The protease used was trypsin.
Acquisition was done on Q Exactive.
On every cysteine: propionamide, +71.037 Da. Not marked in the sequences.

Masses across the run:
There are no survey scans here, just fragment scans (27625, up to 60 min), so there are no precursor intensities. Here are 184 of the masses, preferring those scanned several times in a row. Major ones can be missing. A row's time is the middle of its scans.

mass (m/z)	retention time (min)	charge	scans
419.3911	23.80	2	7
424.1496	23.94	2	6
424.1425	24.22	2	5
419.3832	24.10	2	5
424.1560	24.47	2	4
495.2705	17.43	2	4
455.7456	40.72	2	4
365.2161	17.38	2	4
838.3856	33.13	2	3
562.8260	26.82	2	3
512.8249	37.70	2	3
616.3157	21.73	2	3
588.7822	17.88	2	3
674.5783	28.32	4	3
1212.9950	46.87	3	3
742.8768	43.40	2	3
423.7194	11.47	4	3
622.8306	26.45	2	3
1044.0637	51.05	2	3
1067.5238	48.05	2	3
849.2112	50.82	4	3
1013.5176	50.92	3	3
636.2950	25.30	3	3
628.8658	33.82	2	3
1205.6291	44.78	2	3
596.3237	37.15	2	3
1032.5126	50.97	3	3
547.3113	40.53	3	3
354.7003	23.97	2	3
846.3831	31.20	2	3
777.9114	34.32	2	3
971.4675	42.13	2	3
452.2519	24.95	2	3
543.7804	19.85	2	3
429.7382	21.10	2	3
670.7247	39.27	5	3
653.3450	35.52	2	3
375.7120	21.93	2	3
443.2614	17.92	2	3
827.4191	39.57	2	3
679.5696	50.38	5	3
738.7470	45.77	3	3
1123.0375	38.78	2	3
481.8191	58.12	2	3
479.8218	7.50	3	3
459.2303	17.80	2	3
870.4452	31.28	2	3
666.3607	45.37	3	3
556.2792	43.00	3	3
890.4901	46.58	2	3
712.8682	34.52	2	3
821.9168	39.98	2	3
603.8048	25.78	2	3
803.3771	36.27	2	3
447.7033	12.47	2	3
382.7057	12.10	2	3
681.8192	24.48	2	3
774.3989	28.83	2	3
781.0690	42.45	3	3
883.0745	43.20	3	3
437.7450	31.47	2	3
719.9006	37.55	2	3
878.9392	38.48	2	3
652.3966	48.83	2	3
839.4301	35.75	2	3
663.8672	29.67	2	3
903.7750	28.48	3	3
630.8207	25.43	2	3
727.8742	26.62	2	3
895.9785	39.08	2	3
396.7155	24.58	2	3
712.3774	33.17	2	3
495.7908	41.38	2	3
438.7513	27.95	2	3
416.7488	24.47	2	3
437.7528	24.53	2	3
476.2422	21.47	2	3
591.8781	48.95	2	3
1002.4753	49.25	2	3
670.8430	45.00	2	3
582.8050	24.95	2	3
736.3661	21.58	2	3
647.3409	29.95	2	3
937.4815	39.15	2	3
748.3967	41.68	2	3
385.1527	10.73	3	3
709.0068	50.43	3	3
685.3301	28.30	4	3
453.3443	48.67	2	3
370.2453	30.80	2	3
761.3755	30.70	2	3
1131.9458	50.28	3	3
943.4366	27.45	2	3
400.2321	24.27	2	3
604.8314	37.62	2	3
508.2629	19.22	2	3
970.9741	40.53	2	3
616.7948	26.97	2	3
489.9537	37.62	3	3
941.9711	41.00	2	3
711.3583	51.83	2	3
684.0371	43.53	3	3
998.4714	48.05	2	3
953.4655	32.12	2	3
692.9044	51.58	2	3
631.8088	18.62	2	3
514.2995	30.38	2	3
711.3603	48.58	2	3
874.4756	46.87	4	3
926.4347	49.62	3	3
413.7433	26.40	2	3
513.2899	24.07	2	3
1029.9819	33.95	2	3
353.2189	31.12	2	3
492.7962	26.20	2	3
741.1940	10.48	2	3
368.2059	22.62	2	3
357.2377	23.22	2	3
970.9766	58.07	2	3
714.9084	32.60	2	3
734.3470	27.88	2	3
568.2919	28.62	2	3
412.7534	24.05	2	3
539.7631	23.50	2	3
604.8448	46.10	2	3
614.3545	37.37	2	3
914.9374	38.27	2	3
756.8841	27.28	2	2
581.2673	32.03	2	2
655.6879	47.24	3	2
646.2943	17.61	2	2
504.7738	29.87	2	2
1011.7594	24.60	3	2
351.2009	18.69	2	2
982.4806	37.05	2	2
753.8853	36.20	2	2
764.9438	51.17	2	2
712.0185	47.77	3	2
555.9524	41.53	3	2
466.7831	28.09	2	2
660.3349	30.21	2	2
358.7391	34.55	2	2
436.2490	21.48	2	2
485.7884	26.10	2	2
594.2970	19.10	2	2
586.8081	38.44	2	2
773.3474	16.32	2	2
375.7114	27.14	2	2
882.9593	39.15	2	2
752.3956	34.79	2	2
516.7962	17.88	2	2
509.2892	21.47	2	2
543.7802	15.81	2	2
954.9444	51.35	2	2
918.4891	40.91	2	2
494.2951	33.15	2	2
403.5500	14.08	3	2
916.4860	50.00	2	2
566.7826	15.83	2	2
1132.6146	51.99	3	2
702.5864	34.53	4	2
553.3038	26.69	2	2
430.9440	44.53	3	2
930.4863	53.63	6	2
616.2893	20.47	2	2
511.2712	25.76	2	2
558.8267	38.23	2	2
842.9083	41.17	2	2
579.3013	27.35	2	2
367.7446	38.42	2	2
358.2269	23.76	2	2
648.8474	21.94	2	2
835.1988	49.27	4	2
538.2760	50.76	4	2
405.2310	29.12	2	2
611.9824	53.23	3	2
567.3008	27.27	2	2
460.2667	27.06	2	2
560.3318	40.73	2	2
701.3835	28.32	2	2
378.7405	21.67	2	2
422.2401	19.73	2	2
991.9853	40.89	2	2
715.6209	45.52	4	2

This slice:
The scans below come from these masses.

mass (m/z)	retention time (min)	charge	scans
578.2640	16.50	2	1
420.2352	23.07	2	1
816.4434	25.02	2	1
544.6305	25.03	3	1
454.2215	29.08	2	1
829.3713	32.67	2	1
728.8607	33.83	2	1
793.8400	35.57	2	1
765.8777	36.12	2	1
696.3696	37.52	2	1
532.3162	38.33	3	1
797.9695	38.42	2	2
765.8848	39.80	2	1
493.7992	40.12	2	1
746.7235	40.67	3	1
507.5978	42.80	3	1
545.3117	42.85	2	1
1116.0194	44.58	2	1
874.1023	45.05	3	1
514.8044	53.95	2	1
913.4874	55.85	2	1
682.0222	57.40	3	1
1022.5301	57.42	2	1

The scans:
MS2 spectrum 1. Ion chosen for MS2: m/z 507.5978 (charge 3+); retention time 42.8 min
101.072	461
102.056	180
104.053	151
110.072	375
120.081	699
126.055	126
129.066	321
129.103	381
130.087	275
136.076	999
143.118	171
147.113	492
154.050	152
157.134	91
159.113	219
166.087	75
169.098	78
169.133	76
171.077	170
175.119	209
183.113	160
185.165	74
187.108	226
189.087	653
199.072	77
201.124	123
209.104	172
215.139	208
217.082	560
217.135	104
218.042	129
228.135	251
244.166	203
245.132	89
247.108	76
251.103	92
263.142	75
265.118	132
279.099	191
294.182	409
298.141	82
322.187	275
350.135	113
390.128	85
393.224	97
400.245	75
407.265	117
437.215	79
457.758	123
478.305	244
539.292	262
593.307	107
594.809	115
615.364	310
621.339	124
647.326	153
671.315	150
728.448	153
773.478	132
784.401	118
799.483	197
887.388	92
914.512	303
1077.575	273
Peak annotations: 147.113 is y1 +K; 294.182 is y2 +F; 407.265 is y3 +I; 478.305 is y4 +A; 615.364 is y5 +H; 728.448 is y6 +L; 799.483 is y7 +A; 400.245 is y7++; 914.512 is y8 +D; 457.758 is y8++; 1077.575 is y9 +Y; 539.292 is y9++; 647.326 is y11++ +SE; 129.066 is b2 +GA; 228.135 is b3 +V; 129.103 is y1-H2O; 130.087 is y1-NH3; 594.809 is y10-H2O++; 101.072 is a2; 159.113 is int VS-CO; 169.098 is int VS-H2O; 187.108 is int VS; 189.087 is int SE-CO; 199.072 is int SE-H2O; 209.104 is int HA; 217.082 is int SE; 251.103 is int YD-CO; 279.099 is int YD; 322.187 is int ALH; 350.135 is int YDA; 393.224 is int ALHA; 437.215 is int DALH; 102.056 is imm E; 110.072 is imm H; 120.081 is imm F; 136.076 is imm Y
Suggested sequence: GAVSEYDALHAIFK (near certain, 99%)

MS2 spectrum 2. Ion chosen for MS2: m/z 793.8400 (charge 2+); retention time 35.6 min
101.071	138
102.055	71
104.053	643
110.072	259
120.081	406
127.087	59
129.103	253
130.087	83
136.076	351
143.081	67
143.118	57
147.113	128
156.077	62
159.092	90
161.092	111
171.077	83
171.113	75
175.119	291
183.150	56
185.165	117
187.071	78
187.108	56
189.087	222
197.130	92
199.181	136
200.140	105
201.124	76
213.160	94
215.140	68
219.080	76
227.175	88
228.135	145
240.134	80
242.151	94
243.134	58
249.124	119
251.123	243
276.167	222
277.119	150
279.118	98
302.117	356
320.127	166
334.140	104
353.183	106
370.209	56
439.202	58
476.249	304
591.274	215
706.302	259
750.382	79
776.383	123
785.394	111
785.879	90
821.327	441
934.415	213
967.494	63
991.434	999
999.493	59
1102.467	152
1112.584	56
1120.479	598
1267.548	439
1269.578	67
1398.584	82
Peak annotations: 175.119 is y1 +R; 276.167 is y2 +T; 476.249 is y4 +AE; 591.274 is y5 +D; 706.302 is y6 +D; 821.327 is y7 +D; 934.415 is y8 +L; 991.434 is y9 +G; 1120.479 is y10 +E; 1267.548 is y11 +F; 1398.584 is y12 +M; 189.087 is b2 +TS; 320.127 is b3 +M; 1102.467 is y10-H2O; 171.077 is b2-H2O; 302.117 is b3-H2O; 161.092 is a2; 143.118 is int GL-CO; 171.113 is int GL; 187.071 is int EG; 219.080 is int SM; 249.124 is int FE-CO; 251.123 is int MF-CO; 277.119 is int FE; 279.118 is int MF; 334.140 is int FEG; 102.055 is imm E; 104.053 is imm M; 120.081 is imm F
Suggested sequence: TSMFEGLDDDAETR (near certain, 99%)

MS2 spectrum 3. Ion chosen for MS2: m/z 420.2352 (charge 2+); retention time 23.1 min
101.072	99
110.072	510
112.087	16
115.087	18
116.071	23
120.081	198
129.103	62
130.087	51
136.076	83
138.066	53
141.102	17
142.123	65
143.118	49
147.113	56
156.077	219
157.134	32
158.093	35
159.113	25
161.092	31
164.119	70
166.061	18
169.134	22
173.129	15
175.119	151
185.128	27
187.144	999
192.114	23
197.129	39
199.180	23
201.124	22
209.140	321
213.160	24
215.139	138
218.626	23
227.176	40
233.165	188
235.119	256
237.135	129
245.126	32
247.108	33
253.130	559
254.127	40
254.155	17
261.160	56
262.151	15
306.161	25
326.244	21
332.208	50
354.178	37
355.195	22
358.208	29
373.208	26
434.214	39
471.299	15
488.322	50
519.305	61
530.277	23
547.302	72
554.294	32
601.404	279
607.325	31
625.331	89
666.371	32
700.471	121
Peak annotations: 156.077 is y1 +H; 253.130 is y2 +P; 354.178 is y3 +T; 554.294 is y5 +SL; 625.331 is y6 +A; 215.139 is b2 +TI; 373.208 is b4 +AS; 138.066 is y1-H2O; 235.119 is y2-H2O; 607.325 is y6-H2O; 197.129 is b2-H2O; 355.195 is b4-H2O; 187.144 is a2; 157.134 is int IA-CO; 173.129 is int SL-CO; 185.128 is int IA; 201.124 is int SL; 110.072 is imm H
Suggested sequence: TIASLTPH (near certain, 99%)

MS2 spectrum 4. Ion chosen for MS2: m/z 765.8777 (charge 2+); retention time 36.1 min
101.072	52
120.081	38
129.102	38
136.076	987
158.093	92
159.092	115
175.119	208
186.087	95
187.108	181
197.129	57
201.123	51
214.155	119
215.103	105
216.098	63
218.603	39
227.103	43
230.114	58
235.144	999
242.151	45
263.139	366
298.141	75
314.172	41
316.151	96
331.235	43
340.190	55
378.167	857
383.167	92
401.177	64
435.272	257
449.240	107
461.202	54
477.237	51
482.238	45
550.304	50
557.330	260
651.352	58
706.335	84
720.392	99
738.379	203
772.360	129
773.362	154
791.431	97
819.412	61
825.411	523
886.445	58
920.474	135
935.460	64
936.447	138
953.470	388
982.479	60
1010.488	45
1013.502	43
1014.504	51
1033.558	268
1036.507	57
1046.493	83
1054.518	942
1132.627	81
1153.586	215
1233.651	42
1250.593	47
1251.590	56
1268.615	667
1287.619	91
Peak annotations: 175.119 is y1 +R; 435.272 is y3 +FL; 550.304 is y4 +D; 651.352 is y5 +T; 738.379 is y6 +S; 825.411 is y7 +S; 953.470 is y8 +Q; 1054.518 is y9 +T; 1153.586 is y10 +V; 1268.615 is y11 +D; 263.139 is b2 +YV; 378.167 is b3 +D; 477.237 is b4 +V; 706.335 is b6 +TQ; 158.093 is y1-NH3; 935.460 is y8-H2O; 936.447 is y8-NH3; 1036.507 is y9-H2O; 1250.593 is y11-H2O; 1251.590 is y11-NH3; 235.144 is a2; 449.240 is a4; 187.108 is int VD-CO; 201.123 is int VT; 215.103 is int VD; 216.098 is int QS; 230.114 is int TQ; 298.141 is int DVT-H2O; 314.172 is int VDV; 316.151 is int DVT; 101.072 is imm Q; 120.081 is imm F; 136.076 is imm Y
Suggested sequence: YVDVTQSSTDFLR (near certain, 99%)

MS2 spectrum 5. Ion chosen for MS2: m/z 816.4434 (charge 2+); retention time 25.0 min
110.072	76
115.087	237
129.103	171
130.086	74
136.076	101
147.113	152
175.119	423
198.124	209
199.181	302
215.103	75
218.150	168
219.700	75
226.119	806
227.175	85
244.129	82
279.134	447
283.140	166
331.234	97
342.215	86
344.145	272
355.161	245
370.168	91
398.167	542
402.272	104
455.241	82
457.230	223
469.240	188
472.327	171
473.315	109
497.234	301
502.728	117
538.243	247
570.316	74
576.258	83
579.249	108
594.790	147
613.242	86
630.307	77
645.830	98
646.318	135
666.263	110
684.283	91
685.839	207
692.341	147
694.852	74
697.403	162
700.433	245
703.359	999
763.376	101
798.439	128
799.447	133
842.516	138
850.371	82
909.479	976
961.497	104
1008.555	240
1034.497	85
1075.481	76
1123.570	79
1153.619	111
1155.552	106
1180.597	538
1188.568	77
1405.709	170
Peak annotations: 147.113 is y1 +K; 218.150 is y2 +A; 331.234 is y3 +L; 402.272 is y4 +A; 697.403 is y7 +SHA; 909.479 is y9 +PD; 455.241 is y9++; 1008.555 is y10 +V; 1123.570 is y11 +D; 1180.597 is y12 +G; 1405.709 is y14 +PQ; 703.359 is y14++; 227.175 is b2 +LI; 129.103 is y1-H2O; 130.086 is y1-NH3; 645.830 is y13-H2O++; 646.318 is y13-NH3++; 694.852 is y14-NH3++; 199.181 is a2; 283.140 is int PQG; 398.167 is int PQGD; 497.234 is int PQGDV; 579.249 is int PDSHAA; 110.072 is imm H
Suggested sequence: LIPQGDVPDSHAALAK (near certain, 99%)

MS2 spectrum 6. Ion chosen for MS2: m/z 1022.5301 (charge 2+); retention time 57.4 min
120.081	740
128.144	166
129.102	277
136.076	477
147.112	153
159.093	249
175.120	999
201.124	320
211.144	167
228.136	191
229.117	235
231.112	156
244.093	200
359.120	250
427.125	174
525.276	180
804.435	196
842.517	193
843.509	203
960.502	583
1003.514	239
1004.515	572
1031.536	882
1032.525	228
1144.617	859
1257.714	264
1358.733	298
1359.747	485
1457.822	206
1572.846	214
Peak annotations: 175.120 is y1 +R; 960.502 is y8; 1031.536 is y9 +A; 1144.617 is y10 +L; 1257.714 is y11 +L; 1358.733 is y12 +T; 1457.822 is y13 +V; 1572.846 is y14 +D; 229.117 is b2 +DI; 201.124 is a2; 244.093 is int DQ; 359.120 is int DQD; 1359.747 is y12 iso1
Suggested sequence: DIDQDVTLLADTLDEVLR (near certain, 99%)

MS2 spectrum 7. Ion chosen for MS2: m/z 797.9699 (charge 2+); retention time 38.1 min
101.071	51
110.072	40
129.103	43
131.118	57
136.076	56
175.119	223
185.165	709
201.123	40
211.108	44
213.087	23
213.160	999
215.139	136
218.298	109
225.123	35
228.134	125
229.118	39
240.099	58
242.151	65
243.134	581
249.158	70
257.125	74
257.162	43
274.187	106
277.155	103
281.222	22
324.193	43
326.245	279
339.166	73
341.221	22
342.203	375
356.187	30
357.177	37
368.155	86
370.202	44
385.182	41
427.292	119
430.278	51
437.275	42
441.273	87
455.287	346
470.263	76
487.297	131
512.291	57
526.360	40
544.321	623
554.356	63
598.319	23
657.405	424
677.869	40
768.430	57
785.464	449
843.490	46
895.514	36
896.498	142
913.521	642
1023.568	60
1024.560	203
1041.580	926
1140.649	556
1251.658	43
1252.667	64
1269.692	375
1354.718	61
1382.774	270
Peak annotations: 175.119 is y1 +R; 274.187 is y2 +V; 430.278 is y4 +GV; 487.297 is y5 +G; 544.321 is y6 +G; 657.405 is y7 +L; 785.464 is y8 +Q; 913.521 is y9 +Q; 1041.580 is y10 +Q; 1140.649 is y11 +V; 1269.692 is y12 +E; 1382.774 is y13 +L; 213.160 is b2 +LV; 326.245 is b3 +L; 455.287 is b4 +E; 554.356 is b5 +V; 257.162 is y2-NH3; 768.430 is y8-NH3; 896.498 is y9-NH3; 1024.560 is y10-NH3; 1252.667 is y12-NH3; 437.275 is b4-H2O; 185.165 is a2; 427.292 is a4; 526.360 is a5; 201.123 is int EV-CO; 211.108 is int EV-H2O; 215.139 is int LE-CO; 225.123 is int LE-H2O; 228.134 is int VQ; 229.118 is int EV; 242.151 is int QL; 243.134 is int LE; 257.125 is int QQ; 324.193 is int VLE-H2O; 339.166 is int EVQ-H2O; 342.203 is int VLE; 357.177 is int EVQ; 385.182 is int QQQ; 441.273 is int VLEV; 470.263 is int LEVQ; 101.071 is imm Q
Suggested sequence: LVLEVQQQLGGGVVR (near certain, 99%)

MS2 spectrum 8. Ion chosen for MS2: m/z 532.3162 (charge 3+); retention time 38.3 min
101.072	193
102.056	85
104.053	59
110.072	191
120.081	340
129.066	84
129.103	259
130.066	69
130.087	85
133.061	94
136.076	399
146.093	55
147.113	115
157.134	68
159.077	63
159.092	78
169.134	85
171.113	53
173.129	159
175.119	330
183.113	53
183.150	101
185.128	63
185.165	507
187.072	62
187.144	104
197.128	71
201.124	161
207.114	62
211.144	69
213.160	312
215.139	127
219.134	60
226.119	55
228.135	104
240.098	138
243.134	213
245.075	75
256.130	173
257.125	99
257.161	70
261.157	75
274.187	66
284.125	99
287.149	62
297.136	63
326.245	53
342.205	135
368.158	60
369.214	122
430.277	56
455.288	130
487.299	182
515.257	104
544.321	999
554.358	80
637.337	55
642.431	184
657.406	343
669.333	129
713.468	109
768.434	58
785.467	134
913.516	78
The same neutral mass as scan 7, in a different charge state and at about the same time. Recurring here: scan 7's y1, y2, y4, y5, y6, y7, y8 and y9.
Peak annotations: 175.119 is y1 +R; 274.187 is y2 +V; 430.277 is y4 +GV; 487.299 is y5 +G; 544.321 is y6 +G; 657.406 is y7 +L; 785.467 is y8 +Q; 913.516 is y9 +Q; 213.160 is b2 +LV; 326.245 is b3 +L; 455.288 is b4 +E; 554.358 is b5 +V; 257.161 is y2-NH3; 768.434 is y8-NH3; 185.165 is a2; 228.135 is int LGG; 342.205 is int VLE; 101.072 is imm Q; 102.056 is imm E
Suggested sequence: LVLEVQQQLGGGVVR (near certain, 99%)

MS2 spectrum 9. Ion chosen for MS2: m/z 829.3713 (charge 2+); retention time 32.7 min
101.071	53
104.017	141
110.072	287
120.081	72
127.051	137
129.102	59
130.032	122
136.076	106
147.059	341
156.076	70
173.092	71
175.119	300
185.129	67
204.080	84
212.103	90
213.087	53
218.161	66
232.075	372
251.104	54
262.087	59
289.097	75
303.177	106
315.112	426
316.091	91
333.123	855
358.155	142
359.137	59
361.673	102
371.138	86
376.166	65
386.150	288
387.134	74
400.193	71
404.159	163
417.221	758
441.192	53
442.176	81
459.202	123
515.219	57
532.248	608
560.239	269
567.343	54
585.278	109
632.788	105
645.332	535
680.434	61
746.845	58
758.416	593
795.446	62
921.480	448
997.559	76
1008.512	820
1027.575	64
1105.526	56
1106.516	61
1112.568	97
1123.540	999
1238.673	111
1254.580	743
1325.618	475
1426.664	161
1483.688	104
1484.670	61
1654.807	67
Peak annotations: 175.119 is y1 +R; 303.177 is y2 +Q; 417.221 is y3 +N; 532.248 is y4 +D; 645.332 is y5 +I; 758.416 is y6 +L; 921.480 is y7 +Y; 1008.512 is y8 +S; 1123.540 is y9 +D; 1254.580 is y10 +M; 1325.618 is y11 +A; 1426.664 is y12 +T; 1483.688 is y13 +G; 232.075 is b2 +CG; 333.123 is b3 +T; 404.159 is b4 +A; 400.193 is y3-NH3; 515.219 is y4-NH3; 1105.526 is y9-H2O; 1106.516 is y9-NH3; 315.112 is b3-H2O; 386.150 is b4-H2O; 147.059 is a1; 204.080 is a2; 376.166 is a4; 173.092 is int TA; 251.104 is int SY; 101.071 is imm Q; 136.076 is imm Y
Suggested sequence: CGTAMDSYLIDNQR (near certain, 99%)

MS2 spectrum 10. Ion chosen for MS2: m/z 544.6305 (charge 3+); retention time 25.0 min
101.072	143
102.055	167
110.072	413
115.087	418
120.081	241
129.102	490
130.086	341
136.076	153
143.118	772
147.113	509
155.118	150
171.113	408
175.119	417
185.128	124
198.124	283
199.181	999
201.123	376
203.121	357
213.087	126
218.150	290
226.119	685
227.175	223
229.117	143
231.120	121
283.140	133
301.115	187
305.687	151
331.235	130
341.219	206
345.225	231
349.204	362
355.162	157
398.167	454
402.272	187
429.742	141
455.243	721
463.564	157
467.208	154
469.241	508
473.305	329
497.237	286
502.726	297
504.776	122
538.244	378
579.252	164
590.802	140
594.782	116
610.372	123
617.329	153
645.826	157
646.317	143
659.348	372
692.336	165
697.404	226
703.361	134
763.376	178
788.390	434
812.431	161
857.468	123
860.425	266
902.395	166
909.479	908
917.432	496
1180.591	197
Same neutral mass as scan 5, in a different charge state and at about the same time. Shared peaks include that scan's y2, y3, y4, y7, y9, y9++, y12 and y14++.
Peak annotations: 147.113 is y1 +K; 218.150 is y2 +A; 331.235 is y3 +L; 402.272 is y4 +A; 473.305 is y5 +A; 610.372 is y6 +H; 305.687 is y6++; 697.404 is y7 +S; 349.204 is y7++; 812.431 is y8 +D; 909.479 is y9 +P; 455.243 is y9++; 504.776 is y10++ +V; 1180.591 is y12 +GD; 590.802 is y12++; 703.361 is y14++ +PQ; 469.241 is y14+++; 227.175 is b2 +LI; 129.102 is y1-H2O; 130.086 is y1-NH3; 201.123 is y2-NH3; 645.826 is y13-H2O++; 646.317 is y13-NH3++; 199.181 is a2; 283.140 is int PQG; 301.115 is int QGD; 398.167 is int PQGD; 497.237 is int PQGDV; 579.252 is int PDSHAA; 101.072 is imm Q; 110.072 is imm H
Suggested sequence: LIPQGDVPDSHAALAK (near certain, 99%)

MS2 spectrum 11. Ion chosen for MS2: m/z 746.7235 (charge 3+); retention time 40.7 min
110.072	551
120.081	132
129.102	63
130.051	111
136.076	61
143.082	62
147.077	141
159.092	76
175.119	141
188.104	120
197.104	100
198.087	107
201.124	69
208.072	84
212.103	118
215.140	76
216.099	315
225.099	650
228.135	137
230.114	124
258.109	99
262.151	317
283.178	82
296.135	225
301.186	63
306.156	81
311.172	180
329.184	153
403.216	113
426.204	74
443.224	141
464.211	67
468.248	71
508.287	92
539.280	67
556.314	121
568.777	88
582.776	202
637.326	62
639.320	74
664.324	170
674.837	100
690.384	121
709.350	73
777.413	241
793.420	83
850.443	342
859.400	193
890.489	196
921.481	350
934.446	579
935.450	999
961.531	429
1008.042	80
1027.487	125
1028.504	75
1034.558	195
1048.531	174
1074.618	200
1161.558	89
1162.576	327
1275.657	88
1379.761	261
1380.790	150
Peak annotations: 175.119 is y1 +R; 262.151 is y2 +S; 464.211 is y4 +SD; 664.324 is y6 +TV; 777.413 is y7 +L; 890.489 is y8 +I; 961.531 is y9 +A; 1074.618 is y10 +I; 1379.761 is y13 +PAH; 690.384 is y13++; 225.099 is b2 +SH; 296.135 is b3 +A; 859.400 is b8; 1027.487 is b10 +PA; 582.776 is b11++ +H; 639.320 is b12++ +I; 674.837 is b13++ +A; 197.104 is a2; 306.156 is int PAH; 110.072 is imm H; 120.081 is imm F
Suggested sequence: SHASSEFIPAHIAILTVSDSR (near certain, 99%)
Probable second peptide in the scan: GATVELAGGVEGYLR (2+), giving 230.114 is b3; 329.184 is b4; 508.287 is y4; 793.420 is y7; 850.443 is y8; 921.481 is y9; 1034.558 is y10

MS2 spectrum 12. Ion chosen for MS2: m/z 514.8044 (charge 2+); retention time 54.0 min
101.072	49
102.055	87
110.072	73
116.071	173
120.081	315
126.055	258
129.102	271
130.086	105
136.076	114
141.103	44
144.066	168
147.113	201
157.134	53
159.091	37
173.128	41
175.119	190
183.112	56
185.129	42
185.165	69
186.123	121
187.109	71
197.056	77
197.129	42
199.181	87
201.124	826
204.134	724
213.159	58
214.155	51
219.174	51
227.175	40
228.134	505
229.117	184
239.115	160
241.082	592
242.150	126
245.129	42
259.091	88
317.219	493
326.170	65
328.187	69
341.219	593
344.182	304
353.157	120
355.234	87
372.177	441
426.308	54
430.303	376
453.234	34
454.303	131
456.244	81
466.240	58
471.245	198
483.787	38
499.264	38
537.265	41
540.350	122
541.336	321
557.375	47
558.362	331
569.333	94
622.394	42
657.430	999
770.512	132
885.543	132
Peak annotations: 147.113 is y1 +K; 204.134 is y2 +G; 317.219 is y3 +L; 430.303 is y4 +L; 558.362 is y5 +Q; 657.430 is y6 +V; 770.512 is y7 +I; 885.543 is y8 +D; 144.066 is b1 +(+42.01)-T; 259.091 is b2 +D; 372.177 is b3 +I; 471.245 is b4 +V; 129.102 is y1-H2O; 130.086 is y1-NH3; 186.123 is y2-H2O; 187.109 is y2-NH3; 541.336 is y5-NH3; 241.082 is b2-H2O; 453.234 is b4-H2O; 116.071 is a1; 344.182 is a3; 185.165 is int IV-CO; 199.181 is int LL-CO; 201.124 is int DI-CO; 213.159 is int IV; 214.155 is int QL-CO; 227.175 is int LL; 228.134 is int VQ; 229.117 is int DI; 242.150 is int QL; 328.187 is int DIV; 341.219 is int IVQ; 355.234 is int QLL; 454.303 is int IVQL; 456.244 is int DIVQ; 101.072 is imm Q
Suggested sequence: (+42.01)-TDIVQLLGK (near certain, 99%)

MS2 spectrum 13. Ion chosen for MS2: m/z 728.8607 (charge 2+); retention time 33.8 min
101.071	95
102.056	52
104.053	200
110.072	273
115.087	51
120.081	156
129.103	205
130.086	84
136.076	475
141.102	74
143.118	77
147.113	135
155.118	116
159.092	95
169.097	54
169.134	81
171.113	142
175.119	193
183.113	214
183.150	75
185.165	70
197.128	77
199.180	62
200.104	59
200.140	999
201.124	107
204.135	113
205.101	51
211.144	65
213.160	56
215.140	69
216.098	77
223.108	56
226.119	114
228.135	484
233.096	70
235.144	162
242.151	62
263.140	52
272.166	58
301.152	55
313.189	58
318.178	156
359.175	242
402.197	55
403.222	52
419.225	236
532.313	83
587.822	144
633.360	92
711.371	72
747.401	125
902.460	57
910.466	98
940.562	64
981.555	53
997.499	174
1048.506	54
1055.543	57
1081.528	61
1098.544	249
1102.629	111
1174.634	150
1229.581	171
Peak annotations: 147.113 is y1 +K; 204.135 is y2 +G; 318.178 is y3 +N; 419.225 is y4 +T; 532.313 is y5 +L; 633.360 is y6 +T; 747.401 is y7 +N; 910.466 is y8 +Y; 997.499 is y9 +S; 1098.544 is y10 +T; 1229.581 is y11 +M; 228.135 is b2 +NL; 359.175 is b3 +M; 129.103 is y1-H2O; 130.086 is y1-NH3; 301.152 is y3-NH3; 402.197 is y4-NH3; 1081.528 is y10-NH3; 200.140 is a2; 197.128 is int TL-H2O; 205.101 is int MT-CO; 215.140 is int TL; 216.098 is int NT; 233.096 is int MT; 104.053 is imm M; 136.076 is imm Y
Suggested sequence: NLMTSYNTLTNGK (near certain, 99%)

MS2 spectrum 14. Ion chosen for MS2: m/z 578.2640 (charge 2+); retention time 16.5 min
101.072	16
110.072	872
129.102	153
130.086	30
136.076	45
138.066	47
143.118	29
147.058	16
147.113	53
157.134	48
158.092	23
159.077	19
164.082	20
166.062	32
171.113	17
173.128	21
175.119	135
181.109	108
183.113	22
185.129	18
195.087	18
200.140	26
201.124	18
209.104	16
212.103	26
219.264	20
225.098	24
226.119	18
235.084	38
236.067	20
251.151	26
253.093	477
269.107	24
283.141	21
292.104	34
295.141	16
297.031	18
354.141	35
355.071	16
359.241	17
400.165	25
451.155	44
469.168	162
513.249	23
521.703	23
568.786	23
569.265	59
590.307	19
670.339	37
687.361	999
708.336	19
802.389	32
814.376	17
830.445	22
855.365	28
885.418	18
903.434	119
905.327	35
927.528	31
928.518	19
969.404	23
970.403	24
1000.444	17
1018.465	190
Peak annotations: 175.119 is y1 +R; 359.241 is y3 +AI; 590.307 is y5 +GC; 687.361 is y6 +P; 802.389 is y7 +D; 903.434 is y8 +T; 1018.465 is y9 +D; 253.093 is b2 +HD; 354.141 is b3 +T; 469.168 is b4 +D; 158.092 is y1-NH3; 670.339 is y6-NH3; 885.418 is y8-H2O; 1000.444 is y9-H2O; 235.084 is b2-H2O; 451.155 is b4-H2O; 225.098 is a2; 569.265 is p-H2O++; 157.134 is int AI-CO; 185.129 is int AI; 400.165 is int PGCA; 513.249 is int PGCAI; 110.072 is imm H
Suggested sequence: HDTDPGCAIR (near certain, 99%)

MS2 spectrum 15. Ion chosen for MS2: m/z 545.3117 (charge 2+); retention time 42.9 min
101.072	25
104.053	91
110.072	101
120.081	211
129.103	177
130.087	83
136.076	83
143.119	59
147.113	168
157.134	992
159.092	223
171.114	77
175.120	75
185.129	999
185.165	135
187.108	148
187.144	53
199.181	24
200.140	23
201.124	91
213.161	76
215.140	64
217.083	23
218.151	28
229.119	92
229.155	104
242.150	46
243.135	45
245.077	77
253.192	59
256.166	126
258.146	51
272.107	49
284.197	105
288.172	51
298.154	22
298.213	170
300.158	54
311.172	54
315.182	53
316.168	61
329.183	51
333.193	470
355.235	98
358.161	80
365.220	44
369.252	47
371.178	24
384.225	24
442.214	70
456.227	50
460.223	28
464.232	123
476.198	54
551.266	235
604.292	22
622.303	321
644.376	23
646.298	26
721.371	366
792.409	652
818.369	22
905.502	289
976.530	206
Peak annotations: 147.113 is y1 +K; 333.193 is y2 +W; 464.232 is y3 +M; 551.266 is y4 +S; 622.303 is y5 +A; 721.371 is y6 +V; 792.409 is y7 +A; 905.502 is y8 +I; 976.530 is y9 +A; 185.129 is b2 +IA; 298.213 is b3 +I; 369.252 is b4 +A; 129.103 is y1-H2O; 130.087 is y1-NH3; 315.182 is y2-H2O; 316.168 is y2-NH3; 604.292 is y5-H2O; 157.134 is a2; 143.119 is int AV-CO; 171.114 is int AV; 242.150 is int AVA; 256.166 is int AIA; 258.146 is int VAS; 284.197 is int IAV; 329.183 is int AVAS; 355.235 is int AIAV; 476.198 is int ASMW; 104.053 is imm M; 159.092 is imm W
Suggested sequence: IAIAVASMWK (near certain, 99%)

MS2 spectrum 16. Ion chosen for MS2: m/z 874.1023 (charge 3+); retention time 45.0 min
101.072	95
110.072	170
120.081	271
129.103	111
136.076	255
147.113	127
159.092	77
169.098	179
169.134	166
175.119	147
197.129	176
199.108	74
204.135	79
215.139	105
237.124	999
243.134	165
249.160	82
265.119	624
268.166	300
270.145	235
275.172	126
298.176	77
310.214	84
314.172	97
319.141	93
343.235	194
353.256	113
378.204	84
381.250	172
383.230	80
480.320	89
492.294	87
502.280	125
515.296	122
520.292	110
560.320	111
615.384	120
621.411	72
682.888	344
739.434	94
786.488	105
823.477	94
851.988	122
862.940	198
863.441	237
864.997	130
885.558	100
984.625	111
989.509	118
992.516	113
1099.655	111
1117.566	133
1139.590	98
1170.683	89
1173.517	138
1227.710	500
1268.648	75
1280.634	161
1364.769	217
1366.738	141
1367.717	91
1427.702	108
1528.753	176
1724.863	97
Peak annotations: 147.113 is y1 +K; 343.235 is y3 +PV; 615.384 is y6 +SGK; 989.509 is y9 +MQD; 1117.566 is y10 +Q; 1280.634 is y11 +Y; 1427.702 is y12 +F; 1528.753 is y13 +T; 1724.863 is y15 +PV; 862.940 is y15++; 265.119 is b2 +TY; 378.204 is b3 +I; 129.103 is y1-H2O; 237.124 is a2; 298.176 is int PVT; 314.172 is int IEA; 319.141 is int FGN; 101.072 is imm Q; 120.081 is imm F; 136.076 is imm Y; 863.441 is y15++ iso1
Suggested sequence: TYIEAFGNPVTFYQMQDSGKPVK (near certain, 99%)
Probable second peptide in the scan: APVIVQFSNGGAAFIAGK (2+), giving 169.098 is b2; 204.135 is y2; 268.166 is b3; 275.172 is y3; 381.250 is b4; 480.320 is b5; 992.516 is y11; 1139.590 is y12

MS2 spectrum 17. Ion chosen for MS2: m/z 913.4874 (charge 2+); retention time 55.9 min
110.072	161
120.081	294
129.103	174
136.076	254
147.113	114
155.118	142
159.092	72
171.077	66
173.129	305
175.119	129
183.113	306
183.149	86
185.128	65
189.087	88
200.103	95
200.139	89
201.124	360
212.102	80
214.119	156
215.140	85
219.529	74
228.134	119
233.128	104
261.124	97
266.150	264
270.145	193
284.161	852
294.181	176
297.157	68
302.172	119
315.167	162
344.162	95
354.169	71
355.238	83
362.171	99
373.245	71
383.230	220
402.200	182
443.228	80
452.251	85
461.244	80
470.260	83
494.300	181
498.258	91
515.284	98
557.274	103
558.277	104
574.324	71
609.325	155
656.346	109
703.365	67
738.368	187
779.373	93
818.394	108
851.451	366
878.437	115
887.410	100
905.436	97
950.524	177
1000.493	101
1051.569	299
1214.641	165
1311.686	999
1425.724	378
Peak annotations: 147.113 is y1 +K; 294.181 is y2 +F; 494.300 is y4 +SI; 609.325 is y5 +D; 738.368 is y6 +E; 851.451 is y7 +L; 950.524 is y8 +V; 1051.569 is y9 +T; 1214.641 is y10 +Y; 1311.686 is y11 +P; 656.346 is y11++; 1425.724 is y12 +N; 201.124 is b2 +IS; 302.172 is b3 +T; 515.284 is b5 +VN; 129.103 is y1-H2O; 183.113 is b2-H2O; 284.161 is b3-H2O; 383.230 is b4-H2O; 498.258 is b5-NH3; 173.129 is a2; 171.077 is int ST-H2O; 189.087 is int ST; 212.102 is int NP; 214.119 is int VN; 233.128 is int PY-CO; 261.124 is int PY; 297.157 is int TVN-H2O; 315.167 is int TVN; 344.162 is int PYT-H2O; 362.171 is int PYT; 402.200 is int STVN; 461.244 is int PYTV; 574.324 is int PYTVL; 703.365 is int PYTVLE; 120.081 is imm F; 136.076 is imm Y
Suggested sequence: ISTVNPYTVLEDSIFK (near certain, 99%)

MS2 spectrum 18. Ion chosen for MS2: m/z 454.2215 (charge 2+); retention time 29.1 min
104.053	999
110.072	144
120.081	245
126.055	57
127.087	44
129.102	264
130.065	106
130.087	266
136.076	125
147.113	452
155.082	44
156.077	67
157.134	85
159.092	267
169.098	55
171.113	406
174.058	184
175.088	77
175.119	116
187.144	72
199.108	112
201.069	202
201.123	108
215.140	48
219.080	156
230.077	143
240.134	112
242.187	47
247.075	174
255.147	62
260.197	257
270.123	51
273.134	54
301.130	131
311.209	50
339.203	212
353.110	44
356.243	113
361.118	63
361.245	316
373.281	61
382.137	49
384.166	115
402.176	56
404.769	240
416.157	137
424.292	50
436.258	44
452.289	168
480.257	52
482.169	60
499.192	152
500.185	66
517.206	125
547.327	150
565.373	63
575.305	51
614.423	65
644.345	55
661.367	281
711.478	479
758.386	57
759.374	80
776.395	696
Peak annotations: 147.113 is y1 +K; 260.197 is y2 +L; 361.245 is y3 +T; 547.327 is y4 +W; 661.367 is y5 +N; 776.395 is y6 +D; 247.075 is b2 +MD; 361.118 is b3 +N; 129.102 is y1-H2O; 130.087 is y1-NH3; 242.187 is y2-H2O; 644.345 is y5-NH3; 758.386 is y6-H2O; 759.374 is y6-NH3; 219.080 is a2; 187.144 is int TL-CO; 215.140 is int TL; 230.077 is int DN; 273.134 is int NW-CO; 301.130 is int NW; 384.166 is int NWT-H2O; 402.176 is int NWT; 416.157 is int DNW; 517.206 is int DNWT; 104.053 is imm M; 159.092 is imm W
Suggested sequence: MDNWTLK (near certain, 99%)

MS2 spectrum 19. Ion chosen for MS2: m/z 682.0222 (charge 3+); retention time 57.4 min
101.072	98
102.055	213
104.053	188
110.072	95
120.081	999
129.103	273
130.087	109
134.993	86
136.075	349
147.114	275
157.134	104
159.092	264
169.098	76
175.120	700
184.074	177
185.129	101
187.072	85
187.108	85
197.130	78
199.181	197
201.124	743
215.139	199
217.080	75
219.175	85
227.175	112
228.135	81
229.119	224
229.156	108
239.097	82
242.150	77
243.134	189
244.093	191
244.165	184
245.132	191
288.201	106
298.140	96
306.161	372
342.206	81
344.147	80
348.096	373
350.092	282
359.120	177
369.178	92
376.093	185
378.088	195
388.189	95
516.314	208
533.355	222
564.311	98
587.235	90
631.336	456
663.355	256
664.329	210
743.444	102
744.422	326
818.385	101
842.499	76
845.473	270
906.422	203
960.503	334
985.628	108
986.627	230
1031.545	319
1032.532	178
The same neutral mass as scan 6, in a different charge state and at about the same time. Recurring here: that scan's b2, y1, y8 and y9.
Peak annotations: 175.120 is y1 +R; 288.201 is y2 +L; 516.314 is y4 +EV; 631.336 is y5 +D; 744.422 is y6 +L; 845.473 is y7 +T; 960.503 is y8 +D; 1031.545 is y9 +A; 229.119 is b2 +DI; 344.147 is b3 +D; 587.235 is b5 +QD; 564.311 is y10-NH3++; 201.124 is a2; 342.206 is int EVL; 359.120 is int DQD; 101.072 is imm Q; 102.055 is imm E
Suggested sequence: DIDQDVTLLADTLDEVLR (near certain, 99%)

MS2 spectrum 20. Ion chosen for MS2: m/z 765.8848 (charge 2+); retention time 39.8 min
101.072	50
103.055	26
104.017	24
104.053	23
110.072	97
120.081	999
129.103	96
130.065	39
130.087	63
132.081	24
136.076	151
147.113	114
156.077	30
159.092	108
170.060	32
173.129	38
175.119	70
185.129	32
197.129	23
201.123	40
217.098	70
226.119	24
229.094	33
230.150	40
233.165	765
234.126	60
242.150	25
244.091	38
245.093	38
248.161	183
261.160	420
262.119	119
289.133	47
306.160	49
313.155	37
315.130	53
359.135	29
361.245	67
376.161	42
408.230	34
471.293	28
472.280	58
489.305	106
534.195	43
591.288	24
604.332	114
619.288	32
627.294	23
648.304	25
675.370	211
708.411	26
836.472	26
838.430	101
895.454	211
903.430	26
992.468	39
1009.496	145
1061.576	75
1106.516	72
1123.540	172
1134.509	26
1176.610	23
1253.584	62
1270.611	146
Peak annotations: 147.113 is y1 +K; 248.161 is y2 +T; 361.245 is y3 +I; 489.305 is y4 +Q; 604.332 is y5 +D; 675.370 is y6 +A; 838.430 is y7 +Y; 895.454 is y8 +G; 1009.496 is y9 +N; 1123.540 is y10 +N; 1270.611 is y11 +F; 261.160 is b2 +FL; 408.230 is b3 +F; 129.103 is y1-H2O; 130.087 is y1-NH3; 230.150 is y2-H2O; 471.293 is y4-H2O; 472.280 is y4-NH3; 992.468 is y9-NH3; 1106.516 is y10-NH3; 1253.584 is y11-NH3; 627.294 is y11-NH3++; 619.288 is b5-NH3; 233.165 is a2; 229.094 is int NN; 234.126 is int FN-CO; 242.150 is int QI; 244.091 is int DQ; 262.119 is int FN; 315.130 is int ADQ; 376.161 is int FNN; 101.072 is imm Q; 120.081 is imm F; 136.076 is imm Y
Suggested sequence: FLFNNGYADQITK (near certain, 99%)

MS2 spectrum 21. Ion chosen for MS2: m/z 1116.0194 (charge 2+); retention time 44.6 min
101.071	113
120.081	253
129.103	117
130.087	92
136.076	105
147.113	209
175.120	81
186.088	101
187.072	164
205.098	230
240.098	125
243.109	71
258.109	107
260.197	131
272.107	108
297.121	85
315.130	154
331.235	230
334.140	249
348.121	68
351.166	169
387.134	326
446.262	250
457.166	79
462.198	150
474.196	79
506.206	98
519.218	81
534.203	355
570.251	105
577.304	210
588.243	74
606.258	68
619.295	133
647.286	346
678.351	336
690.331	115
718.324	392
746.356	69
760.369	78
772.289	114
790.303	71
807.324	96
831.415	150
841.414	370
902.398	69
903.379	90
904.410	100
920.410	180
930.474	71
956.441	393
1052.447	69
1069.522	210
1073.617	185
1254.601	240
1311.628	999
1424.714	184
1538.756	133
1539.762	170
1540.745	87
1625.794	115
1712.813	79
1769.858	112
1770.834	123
Peak annotations: 147.113 is y1 +K; 260.197 is y2 +L; 331.235 is y3 +A; 446.262 is y4 +D; 577.304 is y5 +M; 678.351 is y6 +T; 841.414 is y7 +Y; 956.441 is y8 +D; 1069.522 is y9 +I; 1254.601 is y11 +GQ; 1311.628 is y12 +G; 1424.714 is y13 +I; 1538.756 is y14 +N; 1625.794 is y15 +S; 1712.813 is y16 +S; 1769.858 is y17 +G; 205.098 is b2 +FG; 334.140 is b3 +E; 462.198 is b4 +Q; 519.218 is b5 +G; 606.258 is b6 +S; 807.324 is b8 +SN; 920.410 is b9 +I; 129.103 is y1-H2O; 130.087 is y1-NH3; 619.295 is y11-NH3++; 588.243 is b6-H2O; 790.303 is b8-NH3; 902.398 is b9-H2O; 903.379 is b9-NH3; 186.088 is int QG; 187.072 is int GE; 240.098 is int EQ-H2O; 243.109 is int GGQ; 258.109 is int EQ; 297.121 is int GEQ-H2O; 315.130 is int GEQ; 348.121 is int TMD; 101.071 is imm Q; 120.081 is imm F; 136.076 is imm Y; 1539.762 is y14 iso1
Suggested sequence: FGEQGSSNIGGQIDYTMDALK (near certain, 99%)

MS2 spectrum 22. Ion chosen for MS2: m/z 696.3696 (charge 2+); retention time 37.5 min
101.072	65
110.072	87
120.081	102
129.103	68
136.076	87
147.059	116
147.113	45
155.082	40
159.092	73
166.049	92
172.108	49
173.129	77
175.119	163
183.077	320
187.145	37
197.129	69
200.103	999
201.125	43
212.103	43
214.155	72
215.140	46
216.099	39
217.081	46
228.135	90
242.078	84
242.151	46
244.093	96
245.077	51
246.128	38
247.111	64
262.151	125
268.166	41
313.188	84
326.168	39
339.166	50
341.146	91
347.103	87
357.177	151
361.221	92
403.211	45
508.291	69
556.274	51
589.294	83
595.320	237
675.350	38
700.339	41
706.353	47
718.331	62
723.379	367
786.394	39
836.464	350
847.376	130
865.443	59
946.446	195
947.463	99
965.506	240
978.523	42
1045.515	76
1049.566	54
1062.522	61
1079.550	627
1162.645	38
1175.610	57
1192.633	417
Peak annotations: 175.119 is y1 +R; 262.151 is y2 +S; 361.221 is y3 +V; 508.291 is y4 +F; 595.320 is y5 +S; 723.379 is y6 +Q; 836.464 is y7 +L; 965.506 is y8 +E; 1079.550 is y9 +N; 1192.633 is y10 +I; 200.103 is b2 +AQ; 313.188 is b3 +I; 556.274 is b5 +NE; 706.353 is y6-NH3; 1062.522 is y9-NH3; 1175.610 is y10-NH3; 183.077 is b2-NH3; 172.108 is a2; 214.155 is int QI-CO; 216.099 is int QS; 228.135 is int IN; 242.151 is int QI; 244.093 is int NE; 339.166 is int INE-H2O; 357.177 is int INE; 101.072 is imm Q; 120.081 is imm F
Suggested sequence: AQINELQSFVSR (near certain, 99%)

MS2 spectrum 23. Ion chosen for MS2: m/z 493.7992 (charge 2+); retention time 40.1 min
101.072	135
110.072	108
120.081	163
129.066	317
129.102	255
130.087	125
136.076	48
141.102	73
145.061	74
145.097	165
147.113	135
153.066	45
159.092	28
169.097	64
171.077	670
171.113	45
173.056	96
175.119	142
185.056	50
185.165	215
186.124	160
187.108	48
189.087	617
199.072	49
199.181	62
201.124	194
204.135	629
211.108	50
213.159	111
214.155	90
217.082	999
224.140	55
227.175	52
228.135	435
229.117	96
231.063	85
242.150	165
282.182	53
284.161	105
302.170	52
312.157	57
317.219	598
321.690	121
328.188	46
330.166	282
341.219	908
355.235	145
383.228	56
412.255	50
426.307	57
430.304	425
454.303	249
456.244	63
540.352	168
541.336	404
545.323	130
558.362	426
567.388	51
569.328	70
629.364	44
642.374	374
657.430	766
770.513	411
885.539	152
Against scan 12, the neutral mass is about 42.01 Da lighter. Recurring here: that scan's y1, y2, y3, y4, y5, y6, y7 and y8. Moved by the same mass: scan 12's b2 to 217.082, b3 to 330.166.
Peak annotations: 147.113 is y1 +K; 204.135 is y2 +G; 317.219 is y3 +L; 430.304 is y4 +L; 558.362 is y5 +Q; 657.430 is y6 +V; 770.513 is y7 +I; 885.539 is y8 +D; 217.082 is b2 +TD; 330.166 is b3 +I; 129.102 is y1-H2O; 130.087 is y1-NH3; 186.124 is y2-H2O; 187.108 is y2-NH3; 541.336 is y5-NH3; 199.072 is b2-H2O; 312.157 is b3-H2O; 189.087 is a2; 302.170 is a3; 171.113 is int LG; 185.165 is int IV-CO; 199.181 is int LL-CO; 201.124 is int DI-CO; 213.159 is int IV; 214.155 is int QL-CO; 227.175 is int LL; 228.135 is int VQ; 229.117 is int DI; 242.150 is int QL; 328.188 is int DIV; 341.219 is int IVQ; 355.235 is int QLL; 412.255 is int QLLG; 454.303 is int IVQL; 456.244 is int DIVQ; 101.072 is imm Q
Suggested sequence: TDIVQLLGK (near certain, 99%)

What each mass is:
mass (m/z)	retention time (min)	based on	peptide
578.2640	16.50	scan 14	HDTDPGCAIR
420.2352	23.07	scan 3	TIASLTPH
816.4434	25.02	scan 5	LIPQGDVPDSHAALAK
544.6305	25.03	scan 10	LIPQGDVPDSHAALAK
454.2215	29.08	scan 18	MDNWTLK
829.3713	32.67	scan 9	CGTAMDSYLIDNQR
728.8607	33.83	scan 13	NLMTSYNTLTNGK
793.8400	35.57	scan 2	TSMFEGLDDDAETR
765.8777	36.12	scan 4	YVDVTQSSTDFLR
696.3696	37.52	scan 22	AQINELQSFVSR
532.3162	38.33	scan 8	LVLEVQQQLGGGVVR
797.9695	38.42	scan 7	LVLEVQQQLGGGVVR
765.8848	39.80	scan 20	FLFNNGYADQITK
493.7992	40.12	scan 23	TDIVQLLGK
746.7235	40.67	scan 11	SHASSEFIPAHIAILTVSDSR
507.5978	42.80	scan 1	GAVSEYDALHAIFK
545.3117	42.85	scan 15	IAIAVASMWK
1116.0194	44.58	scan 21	FGEQGSSNIGGQIDYTMDALK
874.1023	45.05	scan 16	TYIEAFGNPVTFYQMQDSGKPVK
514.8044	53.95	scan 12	(+42.01)-TDIVQLLGK
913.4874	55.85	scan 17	ISTVNPYTVLEDSIFK
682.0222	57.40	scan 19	DIDQDVTLLADTLDEVLR
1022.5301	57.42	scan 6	DIDQDVTLLADTLDEVLR